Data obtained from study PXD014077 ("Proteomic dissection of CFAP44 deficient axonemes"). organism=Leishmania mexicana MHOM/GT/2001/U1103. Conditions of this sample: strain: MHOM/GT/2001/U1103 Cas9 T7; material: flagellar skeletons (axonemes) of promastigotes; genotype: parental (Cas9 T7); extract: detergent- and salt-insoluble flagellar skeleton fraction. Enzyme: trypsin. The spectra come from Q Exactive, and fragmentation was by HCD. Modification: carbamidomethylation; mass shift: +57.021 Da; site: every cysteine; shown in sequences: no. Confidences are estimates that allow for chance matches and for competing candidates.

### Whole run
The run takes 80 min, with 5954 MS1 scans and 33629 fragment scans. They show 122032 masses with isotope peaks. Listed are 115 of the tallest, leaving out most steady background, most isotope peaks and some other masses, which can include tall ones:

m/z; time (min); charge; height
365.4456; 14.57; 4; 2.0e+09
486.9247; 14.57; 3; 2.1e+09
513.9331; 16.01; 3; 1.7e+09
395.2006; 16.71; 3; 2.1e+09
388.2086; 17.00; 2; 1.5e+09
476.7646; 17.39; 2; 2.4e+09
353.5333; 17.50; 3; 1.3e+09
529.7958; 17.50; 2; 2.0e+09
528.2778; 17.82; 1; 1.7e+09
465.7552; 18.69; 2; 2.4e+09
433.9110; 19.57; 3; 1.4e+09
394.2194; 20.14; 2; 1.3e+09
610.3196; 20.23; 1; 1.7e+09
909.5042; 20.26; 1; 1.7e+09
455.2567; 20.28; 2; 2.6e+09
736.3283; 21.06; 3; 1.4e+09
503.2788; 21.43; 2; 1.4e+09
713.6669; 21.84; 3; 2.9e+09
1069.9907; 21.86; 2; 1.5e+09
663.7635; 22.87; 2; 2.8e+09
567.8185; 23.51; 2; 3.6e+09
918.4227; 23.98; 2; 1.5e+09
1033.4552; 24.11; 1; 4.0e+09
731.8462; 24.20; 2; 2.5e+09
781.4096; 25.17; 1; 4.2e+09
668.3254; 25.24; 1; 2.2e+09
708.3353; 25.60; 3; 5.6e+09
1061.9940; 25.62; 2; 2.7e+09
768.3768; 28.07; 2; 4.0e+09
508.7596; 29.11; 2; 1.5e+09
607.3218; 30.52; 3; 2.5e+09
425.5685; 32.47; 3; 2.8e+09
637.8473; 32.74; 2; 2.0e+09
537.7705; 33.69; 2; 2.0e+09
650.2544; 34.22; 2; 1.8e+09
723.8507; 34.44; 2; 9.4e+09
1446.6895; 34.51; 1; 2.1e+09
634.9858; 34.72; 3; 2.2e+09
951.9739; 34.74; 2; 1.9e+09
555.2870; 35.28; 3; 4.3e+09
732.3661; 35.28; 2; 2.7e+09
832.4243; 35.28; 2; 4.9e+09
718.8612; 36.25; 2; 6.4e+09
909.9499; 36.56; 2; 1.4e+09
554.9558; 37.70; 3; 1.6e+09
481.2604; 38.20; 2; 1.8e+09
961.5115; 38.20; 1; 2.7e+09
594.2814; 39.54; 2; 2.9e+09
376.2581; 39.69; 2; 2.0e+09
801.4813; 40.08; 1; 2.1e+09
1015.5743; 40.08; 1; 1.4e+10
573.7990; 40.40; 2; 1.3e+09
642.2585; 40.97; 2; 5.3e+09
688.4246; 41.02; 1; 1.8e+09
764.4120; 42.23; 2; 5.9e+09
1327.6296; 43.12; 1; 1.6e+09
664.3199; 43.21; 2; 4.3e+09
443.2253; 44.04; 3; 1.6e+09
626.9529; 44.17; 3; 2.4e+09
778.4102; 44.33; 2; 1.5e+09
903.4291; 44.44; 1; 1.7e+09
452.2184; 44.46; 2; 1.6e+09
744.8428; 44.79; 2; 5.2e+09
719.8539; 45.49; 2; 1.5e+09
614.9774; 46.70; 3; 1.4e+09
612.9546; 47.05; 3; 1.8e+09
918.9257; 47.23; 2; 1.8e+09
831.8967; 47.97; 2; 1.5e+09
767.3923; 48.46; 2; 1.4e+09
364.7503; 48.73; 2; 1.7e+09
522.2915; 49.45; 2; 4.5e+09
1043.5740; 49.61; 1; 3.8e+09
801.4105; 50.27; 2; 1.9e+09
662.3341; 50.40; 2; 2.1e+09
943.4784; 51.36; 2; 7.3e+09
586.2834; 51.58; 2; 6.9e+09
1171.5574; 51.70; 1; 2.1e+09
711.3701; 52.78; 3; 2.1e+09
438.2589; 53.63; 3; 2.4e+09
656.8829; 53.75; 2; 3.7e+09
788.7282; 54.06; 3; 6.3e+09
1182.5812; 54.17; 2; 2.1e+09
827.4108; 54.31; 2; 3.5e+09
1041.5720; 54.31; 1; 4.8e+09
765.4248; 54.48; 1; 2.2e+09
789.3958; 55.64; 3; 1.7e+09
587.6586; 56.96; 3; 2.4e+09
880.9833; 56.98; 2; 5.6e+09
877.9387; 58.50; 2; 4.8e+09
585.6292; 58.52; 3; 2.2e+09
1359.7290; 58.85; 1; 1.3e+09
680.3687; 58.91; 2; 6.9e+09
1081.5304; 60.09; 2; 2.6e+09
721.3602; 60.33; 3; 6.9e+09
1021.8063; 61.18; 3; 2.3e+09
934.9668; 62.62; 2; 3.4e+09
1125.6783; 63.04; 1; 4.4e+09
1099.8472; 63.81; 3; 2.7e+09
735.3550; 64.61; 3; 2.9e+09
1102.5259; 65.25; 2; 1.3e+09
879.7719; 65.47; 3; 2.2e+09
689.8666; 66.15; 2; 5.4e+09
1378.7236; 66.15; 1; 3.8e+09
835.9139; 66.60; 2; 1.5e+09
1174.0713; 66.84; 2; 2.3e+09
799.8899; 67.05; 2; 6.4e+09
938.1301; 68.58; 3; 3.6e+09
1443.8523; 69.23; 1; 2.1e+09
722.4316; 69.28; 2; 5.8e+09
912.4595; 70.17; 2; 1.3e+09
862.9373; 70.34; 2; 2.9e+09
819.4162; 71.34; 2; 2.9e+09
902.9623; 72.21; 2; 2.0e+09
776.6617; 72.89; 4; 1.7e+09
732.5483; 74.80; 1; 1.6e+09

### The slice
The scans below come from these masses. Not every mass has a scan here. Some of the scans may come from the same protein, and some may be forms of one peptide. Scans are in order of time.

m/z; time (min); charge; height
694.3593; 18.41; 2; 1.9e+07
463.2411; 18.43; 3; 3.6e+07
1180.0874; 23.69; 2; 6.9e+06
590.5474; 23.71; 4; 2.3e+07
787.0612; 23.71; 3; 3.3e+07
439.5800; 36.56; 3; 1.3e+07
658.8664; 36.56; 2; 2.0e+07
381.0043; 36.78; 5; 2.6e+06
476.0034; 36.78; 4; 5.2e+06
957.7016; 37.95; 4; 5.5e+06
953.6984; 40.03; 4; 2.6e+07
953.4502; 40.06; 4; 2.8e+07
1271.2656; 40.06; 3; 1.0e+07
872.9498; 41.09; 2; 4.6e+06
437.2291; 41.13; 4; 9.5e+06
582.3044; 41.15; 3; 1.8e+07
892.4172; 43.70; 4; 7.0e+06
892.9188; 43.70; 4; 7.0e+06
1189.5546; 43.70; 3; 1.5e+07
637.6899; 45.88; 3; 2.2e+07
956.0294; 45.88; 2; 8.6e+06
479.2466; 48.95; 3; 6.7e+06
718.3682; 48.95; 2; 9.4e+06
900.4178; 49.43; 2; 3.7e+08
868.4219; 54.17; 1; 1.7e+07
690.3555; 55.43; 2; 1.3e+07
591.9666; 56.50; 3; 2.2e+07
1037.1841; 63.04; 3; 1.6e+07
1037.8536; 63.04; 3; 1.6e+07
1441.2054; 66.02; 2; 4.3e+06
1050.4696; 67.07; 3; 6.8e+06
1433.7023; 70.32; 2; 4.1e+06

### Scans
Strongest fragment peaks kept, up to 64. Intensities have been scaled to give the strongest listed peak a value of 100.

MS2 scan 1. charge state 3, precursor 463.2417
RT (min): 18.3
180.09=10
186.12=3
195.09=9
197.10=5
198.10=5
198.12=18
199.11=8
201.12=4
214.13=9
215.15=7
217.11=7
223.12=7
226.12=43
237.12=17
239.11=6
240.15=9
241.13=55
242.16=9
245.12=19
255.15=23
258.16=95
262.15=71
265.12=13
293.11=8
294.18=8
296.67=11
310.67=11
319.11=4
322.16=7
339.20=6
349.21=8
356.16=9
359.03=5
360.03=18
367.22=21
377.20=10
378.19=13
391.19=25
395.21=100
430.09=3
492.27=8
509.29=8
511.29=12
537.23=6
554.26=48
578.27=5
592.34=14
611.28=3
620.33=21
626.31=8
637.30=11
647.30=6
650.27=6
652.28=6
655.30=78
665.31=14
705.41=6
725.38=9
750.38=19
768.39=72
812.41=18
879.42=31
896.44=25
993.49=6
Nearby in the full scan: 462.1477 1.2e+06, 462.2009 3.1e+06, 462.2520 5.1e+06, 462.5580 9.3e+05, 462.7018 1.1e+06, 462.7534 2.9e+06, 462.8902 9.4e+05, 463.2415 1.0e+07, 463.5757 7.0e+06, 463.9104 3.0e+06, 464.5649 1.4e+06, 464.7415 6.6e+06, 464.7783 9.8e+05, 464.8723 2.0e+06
Match: TRHPQLTYESR 99%
Fragment ions:
mz,ion
262.15,y2
391.19,y3
554.26,y4
655.30,y5
768.39,y6
896.44,y7
993.49,y8
258.16,b2
395.21,b3
492.27,b4
620.33,b5
310.67,b5++
245.12,y2-NH3
537.23,y4-NH3
637.30,y5-H2O
750.38,y6-H2O
879.42,y7-NH3
240.15,b2-H2O
241.13,b2-NH3
377.20,b3-H2O
378.19,b3-NH3
367.22,a3
592.34,a5
198.12,internal-PQ-CO
226.12,internal-PQ
237.12,internal-TY-CO
265.12,internal-TY
293.11,internal-YE
339.20,internal-PQL

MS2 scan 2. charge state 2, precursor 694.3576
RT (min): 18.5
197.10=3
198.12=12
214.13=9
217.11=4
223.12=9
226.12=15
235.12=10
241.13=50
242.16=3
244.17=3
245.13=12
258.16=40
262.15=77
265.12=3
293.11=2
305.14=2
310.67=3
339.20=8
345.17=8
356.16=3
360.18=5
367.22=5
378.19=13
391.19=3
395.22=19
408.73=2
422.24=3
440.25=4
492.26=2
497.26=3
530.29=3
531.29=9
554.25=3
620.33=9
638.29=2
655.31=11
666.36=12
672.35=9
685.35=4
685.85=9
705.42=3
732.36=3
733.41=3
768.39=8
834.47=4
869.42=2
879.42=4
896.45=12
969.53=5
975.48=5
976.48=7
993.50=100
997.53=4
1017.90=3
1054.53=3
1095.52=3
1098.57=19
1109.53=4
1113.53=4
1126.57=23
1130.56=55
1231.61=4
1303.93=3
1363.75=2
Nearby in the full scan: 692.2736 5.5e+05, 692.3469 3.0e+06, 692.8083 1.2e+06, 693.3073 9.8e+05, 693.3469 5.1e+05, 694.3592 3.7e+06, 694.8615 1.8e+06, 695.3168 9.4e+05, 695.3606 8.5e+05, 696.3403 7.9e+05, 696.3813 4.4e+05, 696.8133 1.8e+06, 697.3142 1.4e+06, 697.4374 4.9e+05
Same neutral mass as scan 1, in a different charge state and at about the same time. Recurring here: that scan's b5++, y2, y3, y4, y5, y6, y7 and y8.
Match: TRHPQLTYESR 99%
Fragment ions:
mz,ion
262.15,y2
391.19,y3
554.25,y4
655.31,y5
768.39,y6
896.45,y7
993.50,y8
497.26,y8++
1130.56,y9
258.16,b2
395.22,b3
492.26,b4
620.33,b5
310.67,b5++
733.41,b6
834.47,b7
997.53,b8
1126.57,b9
245.13,y2-NH3
638.29,y5-NH3
879.42,y7-NH3
975.48,y8-H2O
976.48,y8-NH3
1113.53,y9-NH3
241.13,b2-NH3
378.19,b3-NH3
408.73,b7-H2O++
1109.53,b9-NH3
367.22,a3
969.53,a8
1098.57,a9
685.35,parent-H2O++
685.85,parent-NH3++
198.12,internal-PQ-CO
226.12,internal-PQ
235.12,internal-HP
265.12,internal-TY
293.11,internal-YE
339.20,internal-PQL
440.25,internal-PQLT
732.36,internal-PQLTYE

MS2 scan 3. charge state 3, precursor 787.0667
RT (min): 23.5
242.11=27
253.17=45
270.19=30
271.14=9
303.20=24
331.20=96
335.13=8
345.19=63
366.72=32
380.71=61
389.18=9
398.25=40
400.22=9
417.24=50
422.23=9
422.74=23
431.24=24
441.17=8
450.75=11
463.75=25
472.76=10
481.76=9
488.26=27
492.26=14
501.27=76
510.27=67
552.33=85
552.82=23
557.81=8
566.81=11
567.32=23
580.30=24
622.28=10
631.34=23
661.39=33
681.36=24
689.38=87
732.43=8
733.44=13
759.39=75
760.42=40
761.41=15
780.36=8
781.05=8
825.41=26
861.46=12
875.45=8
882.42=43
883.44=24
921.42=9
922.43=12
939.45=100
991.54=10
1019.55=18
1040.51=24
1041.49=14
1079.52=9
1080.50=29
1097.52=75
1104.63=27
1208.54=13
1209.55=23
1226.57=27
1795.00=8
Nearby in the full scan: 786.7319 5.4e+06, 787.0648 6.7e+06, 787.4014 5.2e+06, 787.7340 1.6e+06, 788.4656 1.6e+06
Match: LRQPGHATTGLEGTGGGSTYNGVK via the M+1 peak 99%
Fragment ions:
mz,ion
303.20,y3
417.24,y4
580.30,y5
681.36,y6
825.41,y8
882.42,y9
939.45,y10
1040.51,y11
1097.52,y12
1226.57,y13
270.19,b2
398.25,b3
552.33,b5
689.38,b6
345.19,b6++
760.42,b7
380.71,b7++
861.46,b8
431.24,b8++
481.76,b9++
1019.55,b10
510.27,b10++
566.81,b11++
631.34,b12++
400.22,y4-NH3
922.43,y10-NH3
1079.52,y12-H2O
1080.50,y12-NH3
1208.54,y13-H2O
1209.55,y13-NH3
253.17,b2-NH3
422.23,b8-H2O++
472.76,b9-H2O++
501.27,b10-H2O++
557.81,b11-H2O++
661.39,a6
732.43,a7
991.54,a10
781.05,parent-NH3+++
271.14,internal-NGV
335.13,internal-YNG
422.74,b8-H2O++ M+1
567.32,b11++ M+1
733.44,a7 M+1

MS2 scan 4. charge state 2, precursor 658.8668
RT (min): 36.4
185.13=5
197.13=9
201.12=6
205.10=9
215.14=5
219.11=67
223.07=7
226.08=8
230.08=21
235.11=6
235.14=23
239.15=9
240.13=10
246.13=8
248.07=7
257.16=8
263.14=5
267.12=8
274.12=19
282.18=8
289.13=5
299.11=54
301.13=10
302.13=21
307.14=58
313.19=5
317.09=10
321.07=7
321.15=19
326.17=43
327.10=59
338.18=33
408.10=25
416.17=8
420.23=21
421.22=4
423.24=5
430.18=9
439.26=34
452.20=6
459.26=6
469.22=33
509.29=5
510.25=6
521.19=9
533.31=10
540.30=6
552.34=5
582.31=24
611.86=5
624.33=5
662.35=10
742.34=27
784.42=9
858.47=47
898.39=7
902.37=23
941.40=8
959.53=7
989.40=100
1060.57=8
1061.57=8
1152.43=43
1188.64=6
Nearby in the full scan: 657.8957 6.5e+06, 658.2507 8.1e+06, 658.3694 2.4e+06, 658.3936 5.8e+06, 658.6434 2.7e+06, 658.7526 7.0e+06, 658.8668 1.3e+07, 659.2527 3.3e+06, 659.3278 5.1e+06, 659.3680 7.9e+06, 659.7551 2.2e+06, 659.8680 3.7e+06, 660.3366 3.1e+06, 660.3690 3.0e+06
Match: KQTTPVELLCK 99%
Fragment ions:
mz,ion
307.14,y2
420.23,y3
533.31,y4
662.35,y5
858.47,y7
959.53,y8
1060.57,y9
1188.64,y10
257.16,b2
459.26,b4
784.42,b7
289.13,y2-H2O
239.15,b2-H2O
240.13,b2-NH3
1061.57,y9 M+1

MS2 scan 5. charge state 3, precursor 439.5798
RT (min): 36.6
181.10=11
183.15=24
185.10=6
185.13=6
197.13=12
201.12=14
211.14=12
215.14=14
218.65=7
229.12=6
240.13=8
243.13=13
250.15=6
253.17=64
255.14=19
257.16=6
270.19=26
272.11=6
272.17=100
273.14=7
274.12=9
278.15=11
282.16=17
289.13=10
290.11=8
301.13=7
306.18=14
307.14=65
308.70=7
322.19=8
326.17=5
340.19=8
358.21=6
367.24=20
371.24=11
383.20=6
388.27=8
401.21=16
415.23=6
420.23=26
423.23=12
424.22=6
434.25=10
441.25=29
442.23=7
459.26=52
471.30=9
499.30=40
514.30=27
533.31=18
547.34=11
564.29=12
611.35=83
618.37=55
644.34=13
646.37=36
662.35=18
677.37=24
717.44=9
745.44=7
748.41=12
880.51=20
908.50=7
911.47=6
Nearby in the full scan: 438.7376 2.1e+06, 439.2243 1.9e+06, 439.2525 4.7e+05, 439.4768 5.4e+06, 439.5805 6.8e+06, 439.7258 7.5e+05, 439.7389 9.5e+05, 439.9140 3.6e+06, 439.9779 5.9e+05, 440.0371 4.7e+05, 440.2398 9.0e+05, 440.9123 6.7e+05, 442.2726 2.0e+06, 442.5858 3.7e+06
The same neutral mass as scan 4, at another charge and at about the same time. Shared peaks include that scan's b2, b4, y2, y3, y4 and y5.
Match: KQTTPVELLCK 99%
Fragment ions:
mz,ion
307.14,y2
420.23,y3
533.31,y4
662.35,y5
257.16,b2
358.21,b3
459.26,b4
289.13,y2-H2O
290.11,y2-NH3
644.34,y5-H2O
240.13,b2-NH3
441.25,b4-H2O
326.17,internal-PVE

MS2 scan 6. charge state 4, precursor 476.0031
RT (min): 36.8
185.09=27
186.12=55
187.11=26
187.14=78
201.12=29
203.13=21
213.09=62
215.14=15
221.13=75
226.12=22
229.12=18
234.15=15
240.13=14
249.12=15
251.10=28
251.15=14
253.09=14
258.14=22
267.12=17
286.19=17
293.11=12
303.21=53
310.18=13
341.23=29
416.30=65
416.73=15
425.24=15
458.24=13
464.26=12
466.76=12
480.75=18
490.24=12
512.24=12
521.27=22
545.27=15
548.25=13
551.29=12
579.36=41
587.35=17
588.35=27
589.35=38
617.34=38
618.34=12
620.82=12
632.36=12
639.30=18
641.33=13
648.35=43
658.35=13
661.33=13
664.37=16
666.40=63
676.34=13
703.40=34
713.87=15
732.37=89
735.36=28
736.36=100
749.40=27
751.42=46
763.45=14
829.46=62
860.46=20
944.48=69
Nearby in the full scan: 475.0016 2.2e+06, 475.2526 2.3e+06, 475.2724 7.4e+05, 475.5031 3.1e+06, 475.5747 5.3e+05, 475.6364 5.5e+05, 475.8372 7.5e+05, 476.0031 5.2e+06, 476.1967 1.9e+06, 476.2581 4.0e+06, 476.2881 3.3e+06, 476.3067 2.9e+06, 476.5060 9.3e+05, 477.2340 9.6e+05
Match: ALRFEDKPDYSYLKR 99%
Fragment ions:
mz,ion
303.21,y2
416.30,y3
579.36,y4
666.40,y5
829.46,y6
944.48,y7
521.27,y8++
458.24,y14++++
341.23,b3
617.34,b5
732.37,b6
860.46,b7
286.19,y2-NH3
589.35,a5
548.25,internal-RFED

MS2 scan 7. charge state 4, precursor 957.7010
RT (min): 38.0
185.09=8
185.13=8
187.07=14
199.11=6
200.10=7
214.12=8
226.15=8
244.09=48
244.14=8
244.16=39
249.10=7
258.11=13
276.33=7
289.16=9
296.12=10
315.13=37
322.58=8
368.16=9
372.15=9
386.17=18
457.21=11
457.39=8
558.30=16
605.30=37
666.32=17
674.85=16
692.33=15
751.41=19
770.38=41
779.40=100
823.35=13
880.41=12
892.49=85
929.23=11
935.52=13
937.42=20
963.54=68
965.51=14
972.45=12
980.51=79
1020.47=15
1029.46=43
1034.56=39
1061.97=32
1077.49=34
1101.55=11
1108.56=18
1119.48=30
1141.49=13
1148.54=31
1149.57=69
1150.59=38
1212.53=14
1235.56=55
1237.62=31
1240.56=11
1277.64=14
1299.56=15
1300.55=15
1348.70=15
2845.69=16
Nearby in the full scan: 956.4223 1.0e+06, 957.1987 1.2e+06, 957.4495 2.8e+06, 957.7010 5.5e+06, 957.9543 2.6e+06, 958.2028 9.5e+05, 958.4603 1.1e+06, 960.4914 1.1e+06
Match: SRYGTTILAADQAAAVDPTAGSQSGHSAGM(ox)GSTSGSTANR via the M+2 peak 80%; SRYGTTILAADQAAAVDPTAGSQ(deam)SGHSAGM(ox)GSTSGSTANR via the M+1 peak 10%
The extra dalton could be deamidation or an isotope peak.
Fragment ions for the first candidate:
mz,ion
289.16,y2
605.30,y6
692.33,y7
880.41,y9
1141.49,y12
1212.53,y13
1299.56,y14
244.14,b2
666.32,b6
779.40,b7
892.49,b8
1034.56,b10
1277.64,b12
674.85,b13++
1020.47,y11-CH4SO
1077.49,y12-CH4SO
1235.56,y14-CH4SO
751.41,a7
214.12,internal-AAA
258.11,internal-AAD
315.13,internal-ADQ
386.17,internal-AADQ
1300.55,y14 M+1

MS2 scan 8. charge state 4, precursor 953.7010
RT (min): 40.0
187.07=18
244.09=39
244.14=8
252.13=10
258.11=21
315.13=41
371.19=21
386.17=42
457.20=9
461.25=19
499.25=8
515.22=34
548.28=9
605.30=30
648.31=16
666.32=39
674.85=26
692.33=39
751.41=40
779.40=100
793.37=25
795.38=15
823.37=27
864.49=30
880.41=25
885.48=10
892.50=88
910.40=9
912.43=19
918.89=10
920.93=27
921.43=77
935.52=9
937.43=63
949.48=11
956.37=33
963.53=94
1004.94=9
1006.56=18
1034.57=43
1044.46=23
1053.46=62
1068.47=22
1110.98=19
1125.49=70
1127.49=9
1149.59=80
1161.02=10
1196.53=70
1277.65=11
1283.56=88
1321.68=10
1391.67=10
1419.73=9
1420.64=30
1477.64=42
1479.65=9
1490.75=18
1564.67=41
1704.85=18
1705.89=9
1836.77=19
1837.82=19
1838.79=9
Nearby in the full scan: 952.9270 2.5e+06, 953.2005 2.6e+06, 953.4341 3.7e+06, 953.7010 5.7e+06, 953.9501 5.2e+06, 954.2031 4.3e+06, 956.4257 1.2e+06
Match: SRYGTTILAADQAAAVDPTAGSQSGHSAGMGSTSGSTANR via the M+2 peak 99%
Fragment ions:
mz,ion
461.25,y4
548.28,y5
605.30,y6
692.33,y7
793.37,y8
880.41,y9
937.43,y10
1068.47,y11
1125.49,y12
1196.53,y13
1283.56,y14
1420.64,y15
1477.64,y16
1564.67,y17
1836.77,y20
918.89,y20++
1004.94,y22++
1053.46,y23++
1110.98,y24++
244.14,b2
666.32,b6
779.40,b7
892.50,b8
963.53,b9
1034.57,b10
1149.59,b11
1277.65,b12
674.85,b13++
1419.73,b14
1490.75,b15
1704.85,b17
910.40,y20-NH3++
1044.46,y23-H2O++
648.31,b6-H2O
751.41,a7
864.49,a8
935.52,a9
1006.56,a10
187.07,internal-AD
244.09,internal-DQ
258.11,internal-AAD
315.13,internal-ADQ
371.19,internal-LAAD
386.17,internal-AADQ

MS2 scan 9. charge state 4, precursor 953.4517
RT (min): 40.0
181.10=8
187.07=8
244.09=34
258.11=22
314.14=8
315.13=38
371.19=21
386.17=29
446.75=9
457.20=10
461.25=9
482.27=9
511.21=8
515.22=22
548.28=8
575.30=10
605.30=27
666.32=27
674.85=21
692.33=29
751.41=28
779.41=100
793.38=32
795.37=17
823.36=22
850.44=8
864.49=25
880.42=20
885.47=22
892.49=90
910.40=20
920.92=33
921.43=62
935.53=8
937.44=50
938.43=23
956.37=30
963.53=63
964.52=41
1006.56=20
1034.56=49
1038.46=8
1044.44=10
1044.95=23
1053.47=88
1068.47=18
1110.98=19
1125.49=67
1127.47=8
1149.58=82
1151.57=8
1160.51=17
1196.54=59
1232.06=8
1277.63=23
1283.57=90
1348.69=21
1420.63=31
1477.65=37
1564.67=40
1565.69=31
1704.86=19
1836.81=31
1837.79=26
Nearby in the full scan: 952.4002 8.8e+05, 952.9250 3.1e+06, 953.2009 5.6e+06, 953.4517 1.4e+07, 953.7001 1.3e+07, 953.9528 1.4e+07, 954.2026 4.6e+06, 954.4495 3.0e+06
Match: SRYGTTILAADQAAAVDPTAGSQSGHSAGMGSTSGSTANR via the M+1 peak 99%
Fragment ions:
mz,ion
461.25,y4
548.28,y5
605.30,y6
692.33,y7
793.38,y8
880.42,y9
937.44,y10
1068.47,y11
1125.49,y12
1196.54,y13
1283.57,y14
1420.63,y15
1477.65,y16
1564.67,y17
1836.81,y20
1053.47,y23++
1110.98,y24++
1160.51,y25++
666.32,b6
779.41,b7
892.49,b8
446.75,b8++
963.53,b9
482.27,b9++
1034.56,b10
1149.58,b11
575.30,b11++
1277.63,b12
1348.69,b13
674.85,b13++
1704.86,b17
910.40,y20-NH3++
1044.95,y23-NH3++
751.41,a7
864.49,a8
935.53,a9
1006.56,a10
187.07,internal-AD
244.09,internal-DQ
258.11,internal-AAD
314.14,internal-DPT
315.13,internal-ADQ
371.19,internal-LAAD
386.17,internal-AADQ

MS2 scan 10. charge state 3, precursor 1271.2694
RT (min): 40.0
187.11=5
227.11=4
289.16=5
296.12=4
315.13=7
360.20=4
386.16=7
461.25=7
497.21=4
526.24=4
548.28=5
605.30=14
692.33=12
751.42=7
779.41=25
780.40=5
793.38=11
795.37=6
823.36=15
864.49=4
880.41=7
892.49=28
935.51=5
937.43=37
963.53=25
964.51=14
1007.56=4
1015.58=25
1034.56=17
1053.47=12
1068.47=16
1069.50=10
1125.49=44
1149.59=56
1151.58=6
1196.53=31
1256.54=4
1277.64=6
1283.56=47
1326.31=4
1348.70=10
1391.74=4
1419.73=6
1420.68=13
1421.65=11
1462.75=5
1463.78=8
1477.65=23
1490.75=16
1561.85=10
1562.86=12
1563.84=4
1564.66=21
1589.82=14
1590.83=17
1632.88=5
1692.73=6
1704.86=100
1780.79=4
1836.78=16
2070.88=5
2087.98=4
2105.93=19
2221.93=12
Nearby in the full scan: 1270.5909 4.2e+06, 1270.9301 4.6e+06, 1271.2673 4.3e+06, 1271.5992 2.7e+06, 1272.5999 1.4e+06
Match: SRYGTTILAADQAAAVDPTAGSQSGHSAGMGSTSGSTANR via the M+2 peak 99%
Fragment ions:
mz,ion
289.16,y2
360.20,y3
461.25,y4
548.28,y5
605.30,y6
692.33,y7
793.38,y8
880.41,y9
937.43,y10
1068.47,y11
1125.49,y12
1196.53,y13
1283.56,y14
1477.65,y16
1564.66,y17
1692.73,y18
1836.78,y20
2105.93,y23
1053.47,y23++
779.41,b7
892.49,b8
963.53,b9
1034.56,b10
1149.59,b11
1277.64,b12
1348.70,b13
1419.73,b14
1490.75,b15
1589.82,b16
1704.86,b17
227.11,b2-NH3
864.49,a8
315.13,internal-ADQ
386.16,internal-AADQ
1590.83,b16 M+1

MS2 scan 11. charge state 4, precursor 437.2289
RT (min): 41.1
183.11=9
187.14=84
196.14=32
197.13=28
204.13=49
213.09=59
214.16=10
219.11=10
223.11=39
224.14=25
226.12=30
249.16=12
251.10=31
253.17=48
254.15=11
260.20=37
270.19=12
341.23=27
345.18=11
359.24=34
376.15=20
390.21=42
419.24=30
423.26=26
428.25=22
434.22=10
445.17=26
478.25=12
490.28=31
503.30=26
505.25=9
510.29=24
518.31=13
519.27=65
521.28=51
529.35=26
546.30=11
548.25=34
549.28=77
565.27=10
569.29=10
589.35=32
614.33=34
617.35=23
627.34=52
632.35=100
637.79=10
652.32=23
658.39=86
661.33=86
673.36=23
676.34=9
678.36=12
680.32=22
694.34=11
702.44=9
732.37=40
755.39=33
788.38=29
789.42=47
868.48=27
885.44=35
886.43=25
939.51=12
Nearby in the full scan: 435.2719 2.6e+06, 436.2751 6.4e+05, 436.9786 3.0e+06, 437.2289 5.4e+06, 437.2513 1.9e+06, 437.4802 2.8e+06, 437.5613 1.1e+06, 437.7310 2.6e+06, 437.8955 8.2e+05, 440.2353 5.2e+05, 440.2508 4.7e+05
Match: ALRFEDKPDYSYLK via the M+1 peak 99%
Fragment ions:
mz,ion
260.20,y2
423.26,y3
510.29,y4
673.36,y5
788.38,y6
885.44,y7
341.23,b3
617.35,b5
732.37,b6
434.22,y7-H2O++
694.34,y11-NH3++
939.51,b8-H2O
589.35,a5

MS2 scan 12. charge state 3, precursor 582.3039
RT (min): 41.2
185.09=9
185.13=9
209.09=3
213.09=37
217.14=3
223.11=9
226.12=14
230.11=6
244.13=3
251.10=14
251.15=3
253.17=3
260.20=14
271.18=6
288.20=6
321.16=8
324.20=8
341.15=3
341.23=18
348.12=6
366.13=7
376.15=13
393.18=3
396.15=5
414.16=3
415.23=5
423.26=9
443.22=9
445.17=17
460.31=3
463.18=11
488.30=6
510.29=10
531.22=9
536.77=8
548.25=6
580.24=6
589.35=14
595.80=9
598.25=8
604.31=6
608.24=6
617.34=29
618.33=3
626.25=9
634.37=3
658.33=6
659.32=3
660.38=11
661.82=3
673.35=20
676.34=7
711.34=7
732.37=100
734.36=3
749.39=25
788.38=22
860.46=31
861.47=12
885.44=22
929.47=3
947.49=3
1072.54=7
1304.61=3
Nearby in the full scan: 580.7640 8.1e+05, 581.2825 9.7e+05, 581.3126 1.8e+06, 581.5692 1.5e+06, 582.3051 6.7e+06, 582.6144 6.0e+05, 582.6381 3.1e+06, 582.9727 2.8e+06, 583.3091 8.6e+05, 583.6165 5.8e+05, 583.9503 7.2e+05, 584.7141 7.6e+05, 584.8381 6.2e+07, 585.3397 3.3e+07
Relative to scan 6, this peptide measures about 156.09 Da lighter. The peaks in common include that scan's b3, b5, b6 and b7. Shifted by that mass, divided by the ion's charge: scan 6's y3 to 260.20 (y2 here), y4 to 423.26 (y3 here), y6 to 673.35 (y5 here), y7 to 788.38 (y6 here), y8++ to 443.22 (y7++ here).
Match: ALRFEDKPDYSYLK 99%
Fragment ions:
mz,ion
260.20,y2
423.26,y3
510.29,y4
673.35,y5
788.38,y6
885.44,y7
443.22,y7++
185.13,b2
341.23,b3
488.30,b4
617.34,b5
732.37,b6
860.46,b7
1072.54,b9
536.77,b9++
661.82,b11++
324.20,b3-NH3
1304.61,b11-H2O
589.35,a5
185.09,internal-PD-CO
213.09,internal-PD
223.11,internal-YS-CO
244.13,internal-DK
251.10,internal-YS
348.12,internal-DYS-H2O
366.13,internal-DYS
376.15,internal-PDY
396.15,internal-YSY-H2O
414.16,internal-YSY
463.18,internal-PDYS
548.25,internal-RFED
626.25,internal-PDYSY

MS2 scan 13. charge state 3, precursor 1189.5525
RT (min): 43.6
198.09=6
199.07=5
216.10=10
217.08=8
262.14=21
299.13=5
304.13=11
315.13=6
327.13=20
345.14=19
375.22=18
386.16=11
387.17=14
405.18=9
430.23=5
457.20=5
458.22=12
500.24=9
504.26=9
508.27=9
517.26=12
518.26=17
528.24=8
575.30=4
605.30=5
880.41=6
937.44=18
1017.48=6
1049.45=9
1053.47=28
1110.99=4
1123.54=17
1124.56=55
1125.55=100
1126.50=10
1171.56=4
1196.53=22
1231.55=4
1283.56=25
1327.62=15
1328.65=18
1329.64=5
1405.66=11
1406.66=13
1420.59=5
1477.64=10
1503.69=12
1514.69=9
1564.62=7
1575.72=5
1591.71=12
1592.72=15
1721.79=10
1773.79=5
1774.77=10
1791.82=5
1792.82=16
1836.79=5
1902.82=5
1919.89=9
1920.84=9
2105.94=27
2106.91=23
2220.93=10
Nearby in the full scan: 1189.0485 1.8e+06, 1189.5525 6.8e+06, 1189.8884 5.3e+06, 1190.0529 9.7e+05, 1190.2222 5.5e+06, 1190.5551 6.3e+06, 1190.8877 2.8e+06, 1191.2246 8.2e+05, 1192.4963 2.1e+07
Match: YGTTILAADQAAAVDPTAGSQSGHSAGMGSTSGSTANR 90%
Fragment ions:
mz,ion
605.30,y6
880.41,y9
937.44,y10
1196.53,y13
1283.56,y14
1477.64,y16
1836.79,y20
2105.94,y23
1053.47,y23++
2220.93,y24
1110.99,y24++
1231.55,y27++
304.13,b3-H2O
405.18,b4-H2O
518.26,b5-H2O
1017.48,b10-NH3
198.09,internal-AGS-H2O
216.10,internal-AGS
315.13,internal-ADQ
386.16,internal-AADQ

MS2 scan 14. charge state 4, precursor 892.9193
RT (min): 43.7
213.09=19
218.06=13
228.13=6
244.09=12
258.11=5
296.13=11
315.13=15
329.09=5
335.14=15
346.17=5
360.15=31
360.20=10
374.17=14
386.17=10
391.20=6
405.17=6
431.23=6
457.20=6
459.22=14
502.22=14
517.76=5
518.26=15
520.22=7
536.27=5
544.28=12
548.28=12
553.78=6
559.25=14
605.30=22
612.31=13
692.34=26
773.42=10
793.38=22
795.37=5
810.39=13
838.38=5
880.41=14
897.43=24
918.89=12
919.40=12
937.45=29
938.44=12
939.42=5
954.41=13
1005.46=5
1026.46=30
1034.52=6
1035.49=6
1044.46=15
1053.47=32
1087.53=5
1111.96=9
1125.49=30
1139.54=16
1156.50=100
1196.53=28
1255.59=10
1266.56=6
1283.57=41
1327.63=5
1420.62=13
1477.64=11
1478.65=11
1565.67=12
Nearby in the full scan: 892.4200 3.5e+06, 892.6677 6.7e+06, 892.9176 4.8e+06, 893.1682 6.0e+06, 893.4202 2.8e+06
Match: YGTTILAADQAAAVDPTAGSQSGHSAGMGSTSGSTANR via the M+2 peak 90%
Fragment ions:
mz,ion
360.20,y3
548.28,y5
605.30,y6
692.34,y7
793.38,y8
880.41,y9
937.45,y10
1125.49,y12
1196.53,y13
1283.57,y14
1420.62,y15
1477.64,y16
918.89,y20++
954.41,y21++
1053.47,y23++
536.27,b5
1034.52,b10
919.40,y10-H2O
1266.56,y14-NH3
1044.46,y23-H2O++
405.17,b4-H2O
518.26,b5-H2O
773.42,b8-H2O
1087.53,b11-H2O
213.09,internal-DP
244.09,internal-DQ
258.11,internal-AAD
315.13,internal-ADQ
374.17,internal-STAN
386.17,internal-AADQ
1478.65,y16 M+1

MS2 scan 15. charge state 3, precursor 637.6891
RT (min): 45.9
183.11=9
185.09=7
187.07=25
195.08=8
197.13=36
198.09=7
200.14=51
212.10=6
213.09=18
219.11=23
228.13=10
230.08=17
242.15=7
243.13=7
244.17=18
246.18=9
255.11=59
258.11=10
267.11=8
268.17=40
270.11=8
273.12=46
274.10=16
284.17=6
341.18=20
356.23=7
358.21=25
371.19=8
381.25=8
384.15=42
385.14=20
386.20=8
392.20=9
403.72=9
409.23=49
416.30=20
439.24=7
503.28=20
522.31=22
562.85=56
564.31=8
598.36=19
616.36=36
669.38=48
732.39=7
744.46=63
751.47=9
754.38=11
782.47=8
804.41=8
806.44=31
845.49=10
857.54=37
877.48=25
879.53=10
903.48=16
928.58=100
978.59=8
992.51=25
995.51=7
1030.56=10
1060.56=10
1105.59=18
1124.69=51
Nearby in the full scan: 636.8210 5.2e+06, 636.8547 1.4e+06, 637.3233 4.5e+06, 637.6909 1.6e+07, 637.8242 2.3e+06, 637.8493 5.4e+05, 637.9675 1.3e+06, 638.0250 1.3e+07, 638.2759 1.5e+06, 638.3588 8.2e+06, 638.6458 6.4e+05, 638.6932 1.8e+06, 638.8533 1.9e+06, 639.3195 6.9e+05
Match: GTNIQTGDPVAIKLEQVK 99%
Fragment ions:
mz,ion
246.18,y2
503.28,y4
616.36,y5
744.46,y6
857.54,y7
928.58,y8
1124.69,y10
562.85,y10++
273.12,b3
386.20,b4
356.23,y3-H2O
598.36,y5-H2O
255.11,b3-H2O
358.21,a4
268.17,internal-PVA
270.11,internal-GDP
274.10,internal-TGD
371.19,internal-LEQ
381.25,internal-PVAI

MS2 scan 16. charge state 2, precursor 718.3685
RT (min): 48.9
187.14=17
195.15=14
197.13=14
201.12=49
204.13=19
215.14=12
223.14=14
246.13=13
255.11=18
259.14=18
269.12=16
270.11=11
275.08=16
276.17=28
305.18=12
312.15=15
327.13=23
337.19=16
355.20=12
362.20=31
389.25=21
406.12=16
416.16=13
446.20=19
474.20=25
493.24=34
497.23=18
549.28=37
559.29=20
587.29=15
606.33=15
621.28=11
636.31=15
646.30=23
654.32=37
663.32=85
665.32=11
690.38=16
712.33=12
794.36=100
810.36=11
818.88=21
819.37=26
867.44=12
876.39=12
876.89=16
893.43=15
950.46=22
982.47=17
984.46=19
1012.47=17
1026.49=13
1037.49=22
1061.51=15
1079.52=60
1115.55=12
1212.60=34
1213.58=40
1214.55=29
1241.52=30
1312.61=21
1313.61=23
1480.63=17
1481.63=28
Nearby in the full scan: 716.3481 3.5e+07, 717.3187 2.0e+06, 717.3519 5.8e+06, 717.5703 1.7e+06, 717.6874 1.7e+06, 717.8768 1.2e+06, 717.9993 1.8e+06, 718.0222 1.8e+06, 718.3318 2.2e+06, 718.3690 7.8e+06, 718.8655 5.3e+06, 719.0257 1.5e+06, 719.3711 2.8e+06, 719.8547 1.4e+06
Match: DIKPDNFLMGTGK 99%
Fragment ions:
mz,ion
204.13,y2
305.18,y3
362.20,y4
493.24,y5
606.33,y6
867.44,y8
982.47,y9
1079.52,y10
1061.51,y10-H2O
665.32,b6-H2O
636.31,b12-H2O++
201.12,a2
327.13,internal-PDN
474.20,internal-PDNF
587.29,internal-PDNFL

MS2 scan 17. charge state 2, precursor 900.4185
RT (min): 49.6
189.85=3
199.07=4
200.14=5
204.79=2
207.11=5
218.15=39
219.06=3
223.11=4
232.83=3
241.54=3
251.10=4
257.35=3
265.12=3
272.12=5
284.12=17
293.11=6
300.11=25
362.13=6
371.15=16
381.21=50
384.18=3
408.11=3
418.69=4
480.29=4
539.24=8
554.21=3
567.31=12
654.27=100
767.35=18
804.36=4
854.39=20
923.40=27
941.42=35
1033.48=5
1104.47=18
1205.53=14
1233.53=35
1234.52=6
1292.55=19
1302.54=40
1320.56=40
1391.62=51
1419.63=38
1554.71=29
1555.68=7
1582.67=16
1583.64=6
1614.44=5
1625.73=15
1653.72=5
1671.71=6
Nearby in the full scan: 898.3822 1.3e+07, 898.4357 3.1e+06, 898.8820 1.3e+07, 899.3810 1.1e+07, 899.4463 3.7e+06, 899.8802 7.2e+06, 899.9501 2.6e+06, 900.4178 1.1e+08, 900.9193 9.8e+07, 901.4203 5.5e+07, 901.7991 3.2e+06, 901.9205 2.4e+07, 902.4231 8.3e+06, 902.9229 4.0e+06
Match: no confident match

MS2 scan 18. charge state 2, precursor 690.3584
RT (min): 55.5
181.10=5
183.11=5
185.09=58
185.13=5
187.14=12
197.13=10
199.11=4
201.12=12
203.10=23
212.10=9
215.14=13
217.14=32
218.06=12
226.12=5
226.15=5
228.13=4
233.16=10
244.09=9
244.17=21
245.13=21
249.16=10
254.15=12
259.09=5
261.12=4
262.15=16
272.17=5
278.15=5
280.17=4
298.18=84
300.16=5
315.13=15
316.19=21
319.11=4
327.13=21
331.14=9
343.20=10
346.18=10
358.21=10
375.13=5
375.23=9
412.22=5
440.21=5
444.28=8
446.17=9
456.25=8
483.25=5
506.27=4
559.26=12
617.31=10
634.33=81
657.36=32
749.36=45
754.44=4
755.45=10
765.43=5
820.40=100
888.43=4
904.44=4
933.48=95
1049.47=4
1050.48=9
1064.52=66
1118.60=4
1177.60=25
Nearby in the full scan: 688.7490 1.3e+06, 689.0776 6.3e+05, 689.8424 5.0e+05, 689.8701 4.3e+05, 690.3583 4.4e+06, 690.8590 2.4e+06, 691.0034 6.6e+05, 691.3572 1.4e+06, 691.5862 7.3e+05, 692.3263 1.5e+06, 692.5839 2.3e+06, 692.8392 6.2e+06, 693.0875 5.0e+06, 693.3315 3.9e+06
Match: TTLMLADQMISR 99%
Fragment ions:
mz,ion
262.15,y2
375.23,y3
506.27,y4
634.33,y5
749.36,y6
820.40,y7
933.48,y8
1064.52,y9
1177.60,y10
203.10,b2
316.19,b3
358.21,y3-NH3
617.31,y5-NH3
185.09,b2-H2O
298.18,b3-H2O
183.11,internal-IS-H2O
185.13,internal-LA
187.14,internal-TL-CO
197.13,internal-TL-H2O
201.12,internal-IS
215.14,internal-TL
217.14,internal-LM-CO
244.09,internal-DQ
245.13,internal-LM
300.16,internal-LAD
315.13,internal-ADQ
375.13,internal-DQM
446.17,internal-ADQM

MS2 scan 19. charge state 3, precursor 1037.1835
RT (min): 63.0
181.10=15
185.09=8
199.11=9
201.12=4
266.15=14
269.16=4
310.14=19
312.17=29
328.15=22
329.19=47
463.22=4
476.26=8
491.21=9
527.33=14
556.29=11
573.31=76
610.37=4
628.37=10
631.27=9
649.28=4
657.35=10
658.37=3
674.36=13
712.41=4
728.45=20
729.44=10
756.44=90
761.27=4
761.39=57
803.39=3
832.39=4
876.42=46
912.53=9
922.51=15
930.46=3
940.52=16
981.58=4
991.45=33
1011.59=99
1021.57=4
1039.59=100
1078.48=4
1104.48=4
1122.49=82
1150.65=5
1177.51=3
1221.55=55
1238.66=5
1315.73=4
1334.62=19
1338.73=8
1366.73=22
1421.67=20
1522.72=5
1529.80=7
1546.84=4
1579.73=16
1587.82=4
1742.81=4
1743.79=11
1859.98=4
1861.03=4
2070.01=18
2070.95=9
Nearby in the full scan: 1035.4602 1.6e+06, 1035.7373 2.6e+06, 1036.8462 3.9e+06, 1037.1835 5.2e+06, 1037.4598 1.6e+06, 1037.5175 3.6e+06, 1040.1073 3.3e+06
Match: SRGLLTQPSVPTEYGTSLVMDDSTPFPGR via the M+1 peak 99%
Fragment ions:
mz,ion
329.19,y3
476.26,y4
573.31,y5
674.36,y6
761.39,y7
876.42,y8
991.45,y9
1122.49,y10
1221.55,y11
1421.67,y13
1522.72,y14
1579.73,y15
1742.81,y16
527.33,b5
628.37,b6
756.44,b7
940.52,b9
1039.59,b10
1366.73,b13
1529.80,b14
312.17,y3-NH3
556.29,y5-NH3
1104.48,y10-H2O
610.37,b6-H2O
922.51,b9-H2O
1021.57,b10-H2O
912.53,a9
1011.59,a10
1338.73,a13
181.10,internal-PT-H2O
185.09,internal-PS
199.11,internal-PT
201.12,internal-SL
310.14,internal-PTE-H2O
328.15,internal-PTE
491.21,internal-PTEY
649.28,internal-PTEYGT

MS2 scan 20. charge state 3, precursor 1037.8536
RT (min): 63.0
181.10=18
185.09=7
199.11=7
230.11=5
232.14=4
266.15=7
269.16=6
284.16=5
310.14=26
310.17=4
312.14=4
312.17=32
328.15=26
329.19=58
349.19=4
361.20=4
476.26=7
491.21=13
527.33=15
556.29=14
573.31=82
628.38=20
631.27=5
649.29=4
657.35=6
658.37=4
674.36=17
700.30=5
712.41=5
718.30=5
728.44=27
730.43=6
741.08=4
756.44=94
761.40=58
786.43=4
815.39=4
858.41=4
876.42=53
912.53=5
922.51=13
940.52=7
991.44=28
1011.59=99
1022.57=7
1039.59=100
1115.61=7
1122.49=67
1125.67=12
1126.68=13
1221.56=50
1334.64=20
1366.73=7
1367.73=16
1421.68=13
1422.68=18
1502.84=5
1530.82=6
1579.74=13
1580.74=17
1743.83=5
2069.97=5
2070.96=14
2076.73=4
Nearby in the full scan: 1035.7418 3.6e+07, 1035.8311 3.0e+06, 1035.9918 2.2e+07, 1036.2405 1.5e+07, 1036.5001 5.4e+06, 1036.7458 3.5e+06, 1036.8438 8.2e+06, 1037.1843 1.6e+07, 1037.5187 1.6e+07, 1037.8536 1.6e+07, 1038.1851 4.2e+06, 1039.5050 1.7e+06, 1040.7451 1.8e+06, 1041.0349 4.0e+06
Match: SRGLLTQPSVPTEYGTSLVMDDSTPFPGR via the M+3 peak 99%
Fragment ions:
mz,ion
232.14,y2
329.19,y3
476.26,y4
573.31,y5
674.36,y6
761.40,y7
876.42,y8
991.44,y9
1122.49,y10
1221.56,y11
1334.64,y12
1421.68,y13
1579.74,y15
2069.97,y19
527.33,b5
628.38,b6
756.44,b7
940.52,b9
1039.59,b10
1366.73,b13
312.17,y3-NH3
556.29,y5-NH3
858.41,y8-H2O
922.51,b9-H2O
1022.57,b10-NH3
728.44,a7
912.53,a9
1011.59,a10
181.10,internal-PT-H2O
185.09,internal-PS
199.11,internal-PT
230.11,internal-TQ
266.15,internal-PSV-H2O
284.16,internal-PSV
310.14,internal-PTE-H2O
328.15,internal-PTE
491.21,internal-PTEY
649.29,internal-PTEYGT
1367.73,b13 M+1
1422.68,y13 M+1
1580.74,y15 M+1
2070.96,y19 M+1

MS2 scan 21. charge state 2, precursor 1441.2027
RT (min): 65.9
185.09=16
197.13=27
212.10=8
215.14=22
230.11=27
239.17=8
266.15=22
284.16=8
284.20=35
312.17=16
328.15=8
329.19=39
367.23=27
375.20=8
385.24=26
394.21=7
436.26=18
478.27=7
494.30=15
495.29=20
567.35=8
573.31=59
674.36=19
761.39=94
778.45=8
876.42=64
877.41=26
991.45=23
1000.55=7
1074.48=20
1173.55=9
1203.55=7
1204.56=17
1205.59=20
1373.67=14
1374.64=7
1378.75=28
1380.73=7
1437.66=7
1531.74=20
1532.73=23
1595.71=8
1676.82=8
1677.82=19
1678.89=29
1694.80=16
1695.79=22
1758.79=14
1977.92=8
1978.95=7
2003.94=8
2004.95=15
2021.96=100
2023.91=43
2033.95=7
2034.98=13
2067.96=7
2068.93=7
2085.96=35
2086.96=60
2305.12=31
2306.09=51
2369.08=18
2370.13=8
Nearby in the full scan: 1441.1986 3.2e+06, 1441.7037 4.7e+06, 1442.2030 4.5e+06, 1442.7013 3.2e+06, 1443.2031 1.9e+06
Match: GLLTQPSVPTEYGTSLVM(ox)DDSTPFPGR 99%
Fragment ions:
mz,ion
329.19,y3
573.31,y5
674.36,y6
761.39,y7
876.42,y8
991.45,y9
1437.66,y13
1595.71,y15
1758.79,y16
2085.96,y19
2369.08,y22
284.20,b3
385.24,b4
312.17,y3-NH3
1074.48,y10-CH4SO
1173.55,y11-CH4SO
1373.67,y13-CH4SO
1531.74,y15-CH4SO
1694.80,y16-CH4SO
2067.96,y19-H2O
2068.93,y19-NH3
367.23,b4-H2O
495.29,b5-H2O
778.45,b8-H2O
266.15,internal-PSV-H2O
284.16,internal-PSV
328.15,internal-PTE
1532.73,y15-CH4SO M+1
1695.79,y16-CH4SO M+1
2086.96,y19 M+1

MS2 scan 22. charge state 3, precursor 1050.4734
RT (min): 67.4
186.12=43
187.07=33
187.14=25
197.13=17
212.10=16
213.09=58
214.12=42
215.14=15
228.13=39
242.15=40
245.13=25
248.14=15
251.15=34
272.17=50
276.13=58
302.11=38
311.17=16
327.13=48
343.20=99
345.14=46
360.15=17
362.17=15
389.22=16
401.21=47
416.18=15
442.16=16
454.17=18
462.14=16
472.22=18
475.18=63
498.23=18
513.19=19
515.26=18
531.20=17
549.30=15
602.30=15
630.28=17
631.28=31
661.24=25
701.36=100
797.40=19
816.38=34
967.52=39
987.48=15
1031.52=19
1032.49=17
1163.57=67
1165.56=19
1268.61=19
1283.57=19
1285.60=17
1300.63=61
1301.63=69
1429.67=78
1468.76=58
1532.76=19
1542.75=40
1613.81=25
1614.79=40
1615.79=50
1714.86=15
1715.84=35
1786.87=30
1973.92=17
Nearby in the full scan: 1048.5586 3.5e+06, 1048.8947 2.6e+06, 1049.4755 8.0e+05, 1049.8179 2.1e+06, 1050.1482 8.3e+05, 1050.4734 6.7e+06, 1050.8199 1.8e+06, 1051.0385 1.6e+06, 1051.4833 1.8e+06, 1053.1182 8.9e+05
Match: VAGTDADAPDFDGEATALEHISFDVSNPER via the M+3 peak 90%
Fragment ions:
mz,ion
401.21,y3
515.26,y4
602.30,y5
701.36,y6
816.38,y7
1163.57,y10
1300.63,y11
1429.67,y12
1542.75,y13
1613.81,y14
1714.86,y15
228.13,b3
630.28,b7
498.23,y4-NH3
1032.49,y9-H2O
311.17,b4-H2O
345.14,internal-AGTD
360.15,internal-PDF
362.17,internal-FDV
416.18,internal-DVSN
475.18,internal-PDFD
631.28,b7 M+1
1301.63,y11 M+1

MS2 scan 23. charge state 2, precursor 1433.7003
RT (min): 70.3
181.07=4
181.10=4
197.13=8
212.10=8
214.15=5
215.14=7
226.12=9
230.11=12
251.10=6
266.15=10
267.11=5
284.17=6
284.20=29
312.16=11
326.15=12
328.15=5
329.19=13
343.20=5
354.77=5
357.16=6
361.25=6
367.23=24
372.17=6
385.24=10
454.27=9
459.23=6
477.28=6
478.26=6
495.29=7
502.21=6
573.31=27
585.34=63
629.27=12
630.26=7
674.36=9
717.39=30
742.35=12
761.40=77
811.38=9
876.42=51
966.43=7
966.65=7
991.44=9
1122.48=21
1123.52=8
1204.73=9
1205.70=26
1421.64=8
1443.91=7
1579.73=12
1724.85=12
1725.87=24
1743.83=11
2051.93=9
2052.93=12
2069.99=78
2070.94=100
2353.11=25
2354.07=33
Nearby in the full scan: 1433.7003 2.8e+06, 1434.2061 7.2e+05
Match: GLLTQPSVPTEYGTSLVMDDSTPFPGR via the M+1 peak 90%
Fragment ions:
mz,ion
329.19,y3
573.31,y5
674.36,y6
761.40,y7
876.42,y8
991.44,y9
1122.48,y10
1579.73,y15
2069.99,y19
2353.11,y22
284.20,b3
385.24,b4
312.16,y3-NH3
459.23,y4-NH3
2051.93,y19-H2O
2052.93,y19-NH3
367.23,b4-H2O
495.29,b5-H2O
197.13,internal-VP
212.10,internal-TQ-H2O
215.14,internal-LT
226.12,internal-QP
230.11,internal-TQ
328.15,internal-PTE
343.20,internal-LTQ

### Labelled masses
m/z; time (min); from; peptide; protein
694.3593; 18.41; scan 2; TRHPQLTYESR; non-specific serine/threonine protein kinase (E9B5Y1)
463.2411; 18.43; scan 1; TRHPQLTYESR; non-specific serine/threonine protein kinase (E9B5Y1)
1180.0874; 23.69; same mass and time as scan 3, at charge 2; LRQPGHATTGLEGTGGGSTYNGVK via the M+1 peak; Uncharacterized protein (E9AZT7)
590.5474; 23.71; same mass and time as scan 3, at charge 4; LRQPGHATTGLEGTGGGSTYNGVK via the M+1 peak; Uncharacterized protein (E9AZT7)
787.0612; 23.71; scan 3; LRQPGHATTGLEGTGGGSTYNGVK via the M+1 peak; Uncharacterized protein (E9AZT7)
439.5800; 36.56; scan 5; KQTTPVELLCK; non-specific serine/threonine protein kinase (E9B5Y1)
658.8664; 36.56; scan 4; KQTTPVELLCK; non-specific serine/threonine protein kinase (E9B5Y1)
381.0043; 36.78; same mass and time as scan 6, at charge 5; ALRFEDKPDYSYLKR; non-specific serine/threonine protein kinase (E9B5Y1)
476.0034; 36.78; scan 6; ALRFEDKPDYSYLKR; non-specific serine/threonine protein kinase (E9B5Y1)
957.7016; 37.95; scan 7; SRYGTTILAADQAAAVDPTAGSQSGHSAGM(ox)GSTSGSTANR via the M+2 peak (uncertain); Uncharacterized protein (E9AZT7)
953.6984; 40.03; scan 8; SRYGTTILAADQAAAVDPTAGSQSGHSAGMGSTSGSTANR via the M+2 peak; Uncharacterized protein (E9AZT7)
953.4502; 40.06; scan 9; SRYGTTILAADQAAAVDPTAGSQSGHSAGMGSTSGSTANR via the M+1 peak; Uncharacterized protein (E9AZT7)
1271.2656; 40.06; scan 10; SRYGTTILAADQAAAVDPTAGSQSGHSAGMGSTSGSTANR via the M+2 peak; Uncharacterized protein (E9AZT7)
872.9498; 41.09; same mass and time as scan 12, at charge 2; ALRFEDKPDYSYLK; non-specific serine/threonine protein kinase (E9B5Y1)
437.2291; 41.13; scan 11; ALRFEDKPDYSYLK via the M+1 peak; non-specific serine/threonine protein kinase (E9B5Y1)
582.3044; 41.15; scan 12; ALRFEDKPDYSYLK; non-specific serine/threonine protein kinase (E9B5Y1)
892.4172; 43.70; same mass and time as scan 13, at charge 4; YGTTILAADQAAAVDPTAGSQSGHSAGMGSTSGSTANR; Uncharacterized protein (E9AZT7)
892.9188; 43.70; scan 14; YGTTILAADQAAAVDPTAGSQSGHSAGMGSTSGSTANR via the M+2 peak; Uncharacterized protein (E9AZT7)
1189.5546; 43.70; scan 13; YGTTILAADQAAAVDPTAGSQSGHSAGMGSTSGSTANR; Uncharacterized protein (E9AZT7)
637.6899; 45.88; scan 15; GTNIQTGDPVAIKLEQVK; non-specific serine/threonine protein kinase (E9B5Y1)
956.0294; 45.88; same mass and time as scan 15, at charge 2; GTNIQTGDPVAIKLEQVK; non-specific serine/threonine protein kinase (E9B5Y1)
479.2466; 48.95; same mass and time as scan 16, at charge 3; DIKPDNFLMGTGK; non-specific serine/threonine protein kinase (E9B5Y1)
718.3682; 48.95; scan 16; DIKPDNFLMGTGK; non-specific serine/threonine protein kinase (E9B5Y1)
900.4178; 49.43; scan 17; not assigned; -
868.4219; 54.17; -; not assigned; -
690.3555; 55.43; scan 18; TTLMLADQMISR; non-specific serine/threonine protein kinase (E9B5Y1)
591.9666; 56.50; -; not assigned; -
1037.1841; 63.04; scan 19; SRGLLTQPSVPTEYGTSLVMDDSTPFPGR via the M+1 peak; Uncharacterized protein (E9AZT7)
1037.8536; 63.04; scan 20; SRGLLTQPSVPTEYGTSLVMDDSTPFPGR via the M+3 peak; Uncharacterized protein (E9AZT7)
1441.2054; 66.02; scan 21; GLLTQPSVPTEYGTSLVM(ox)DDSTPFPGR; Uncharacterized protein (E9AZT7)
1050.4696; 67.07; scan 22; VAGTDADAPDFDGEATALEHISFDVSNPER via the M+3 peak; Uncharacterized protein (E9AZT7)
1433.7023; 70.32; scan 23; GLLTQPSVPTEYGTSLVMDDSTPFPGR via the M+1 peak; Uncharacterized protein (E9AZT7)

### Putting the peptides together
- Scans 1, 2, 4, 5, 6, 11, 12, 15, 16 and 18: 7 peptides of non-specific serine/threonine protein kinase (LMXM_34_1010, E9B5Y1). These scans cover residues 28-56, 109-120, 133-145, 237-247 and 262-276 of its 354 residues.
- Scans 3, 7, 8, 9, 10, 13, 14, 19, 20, 21, 22 and 23: 6 peptides of Uncharacterized protein (LMXM_28_1180, E9AZT7). These scans cover residues 39-67, 73-142 and 144-167 of its 226 residues.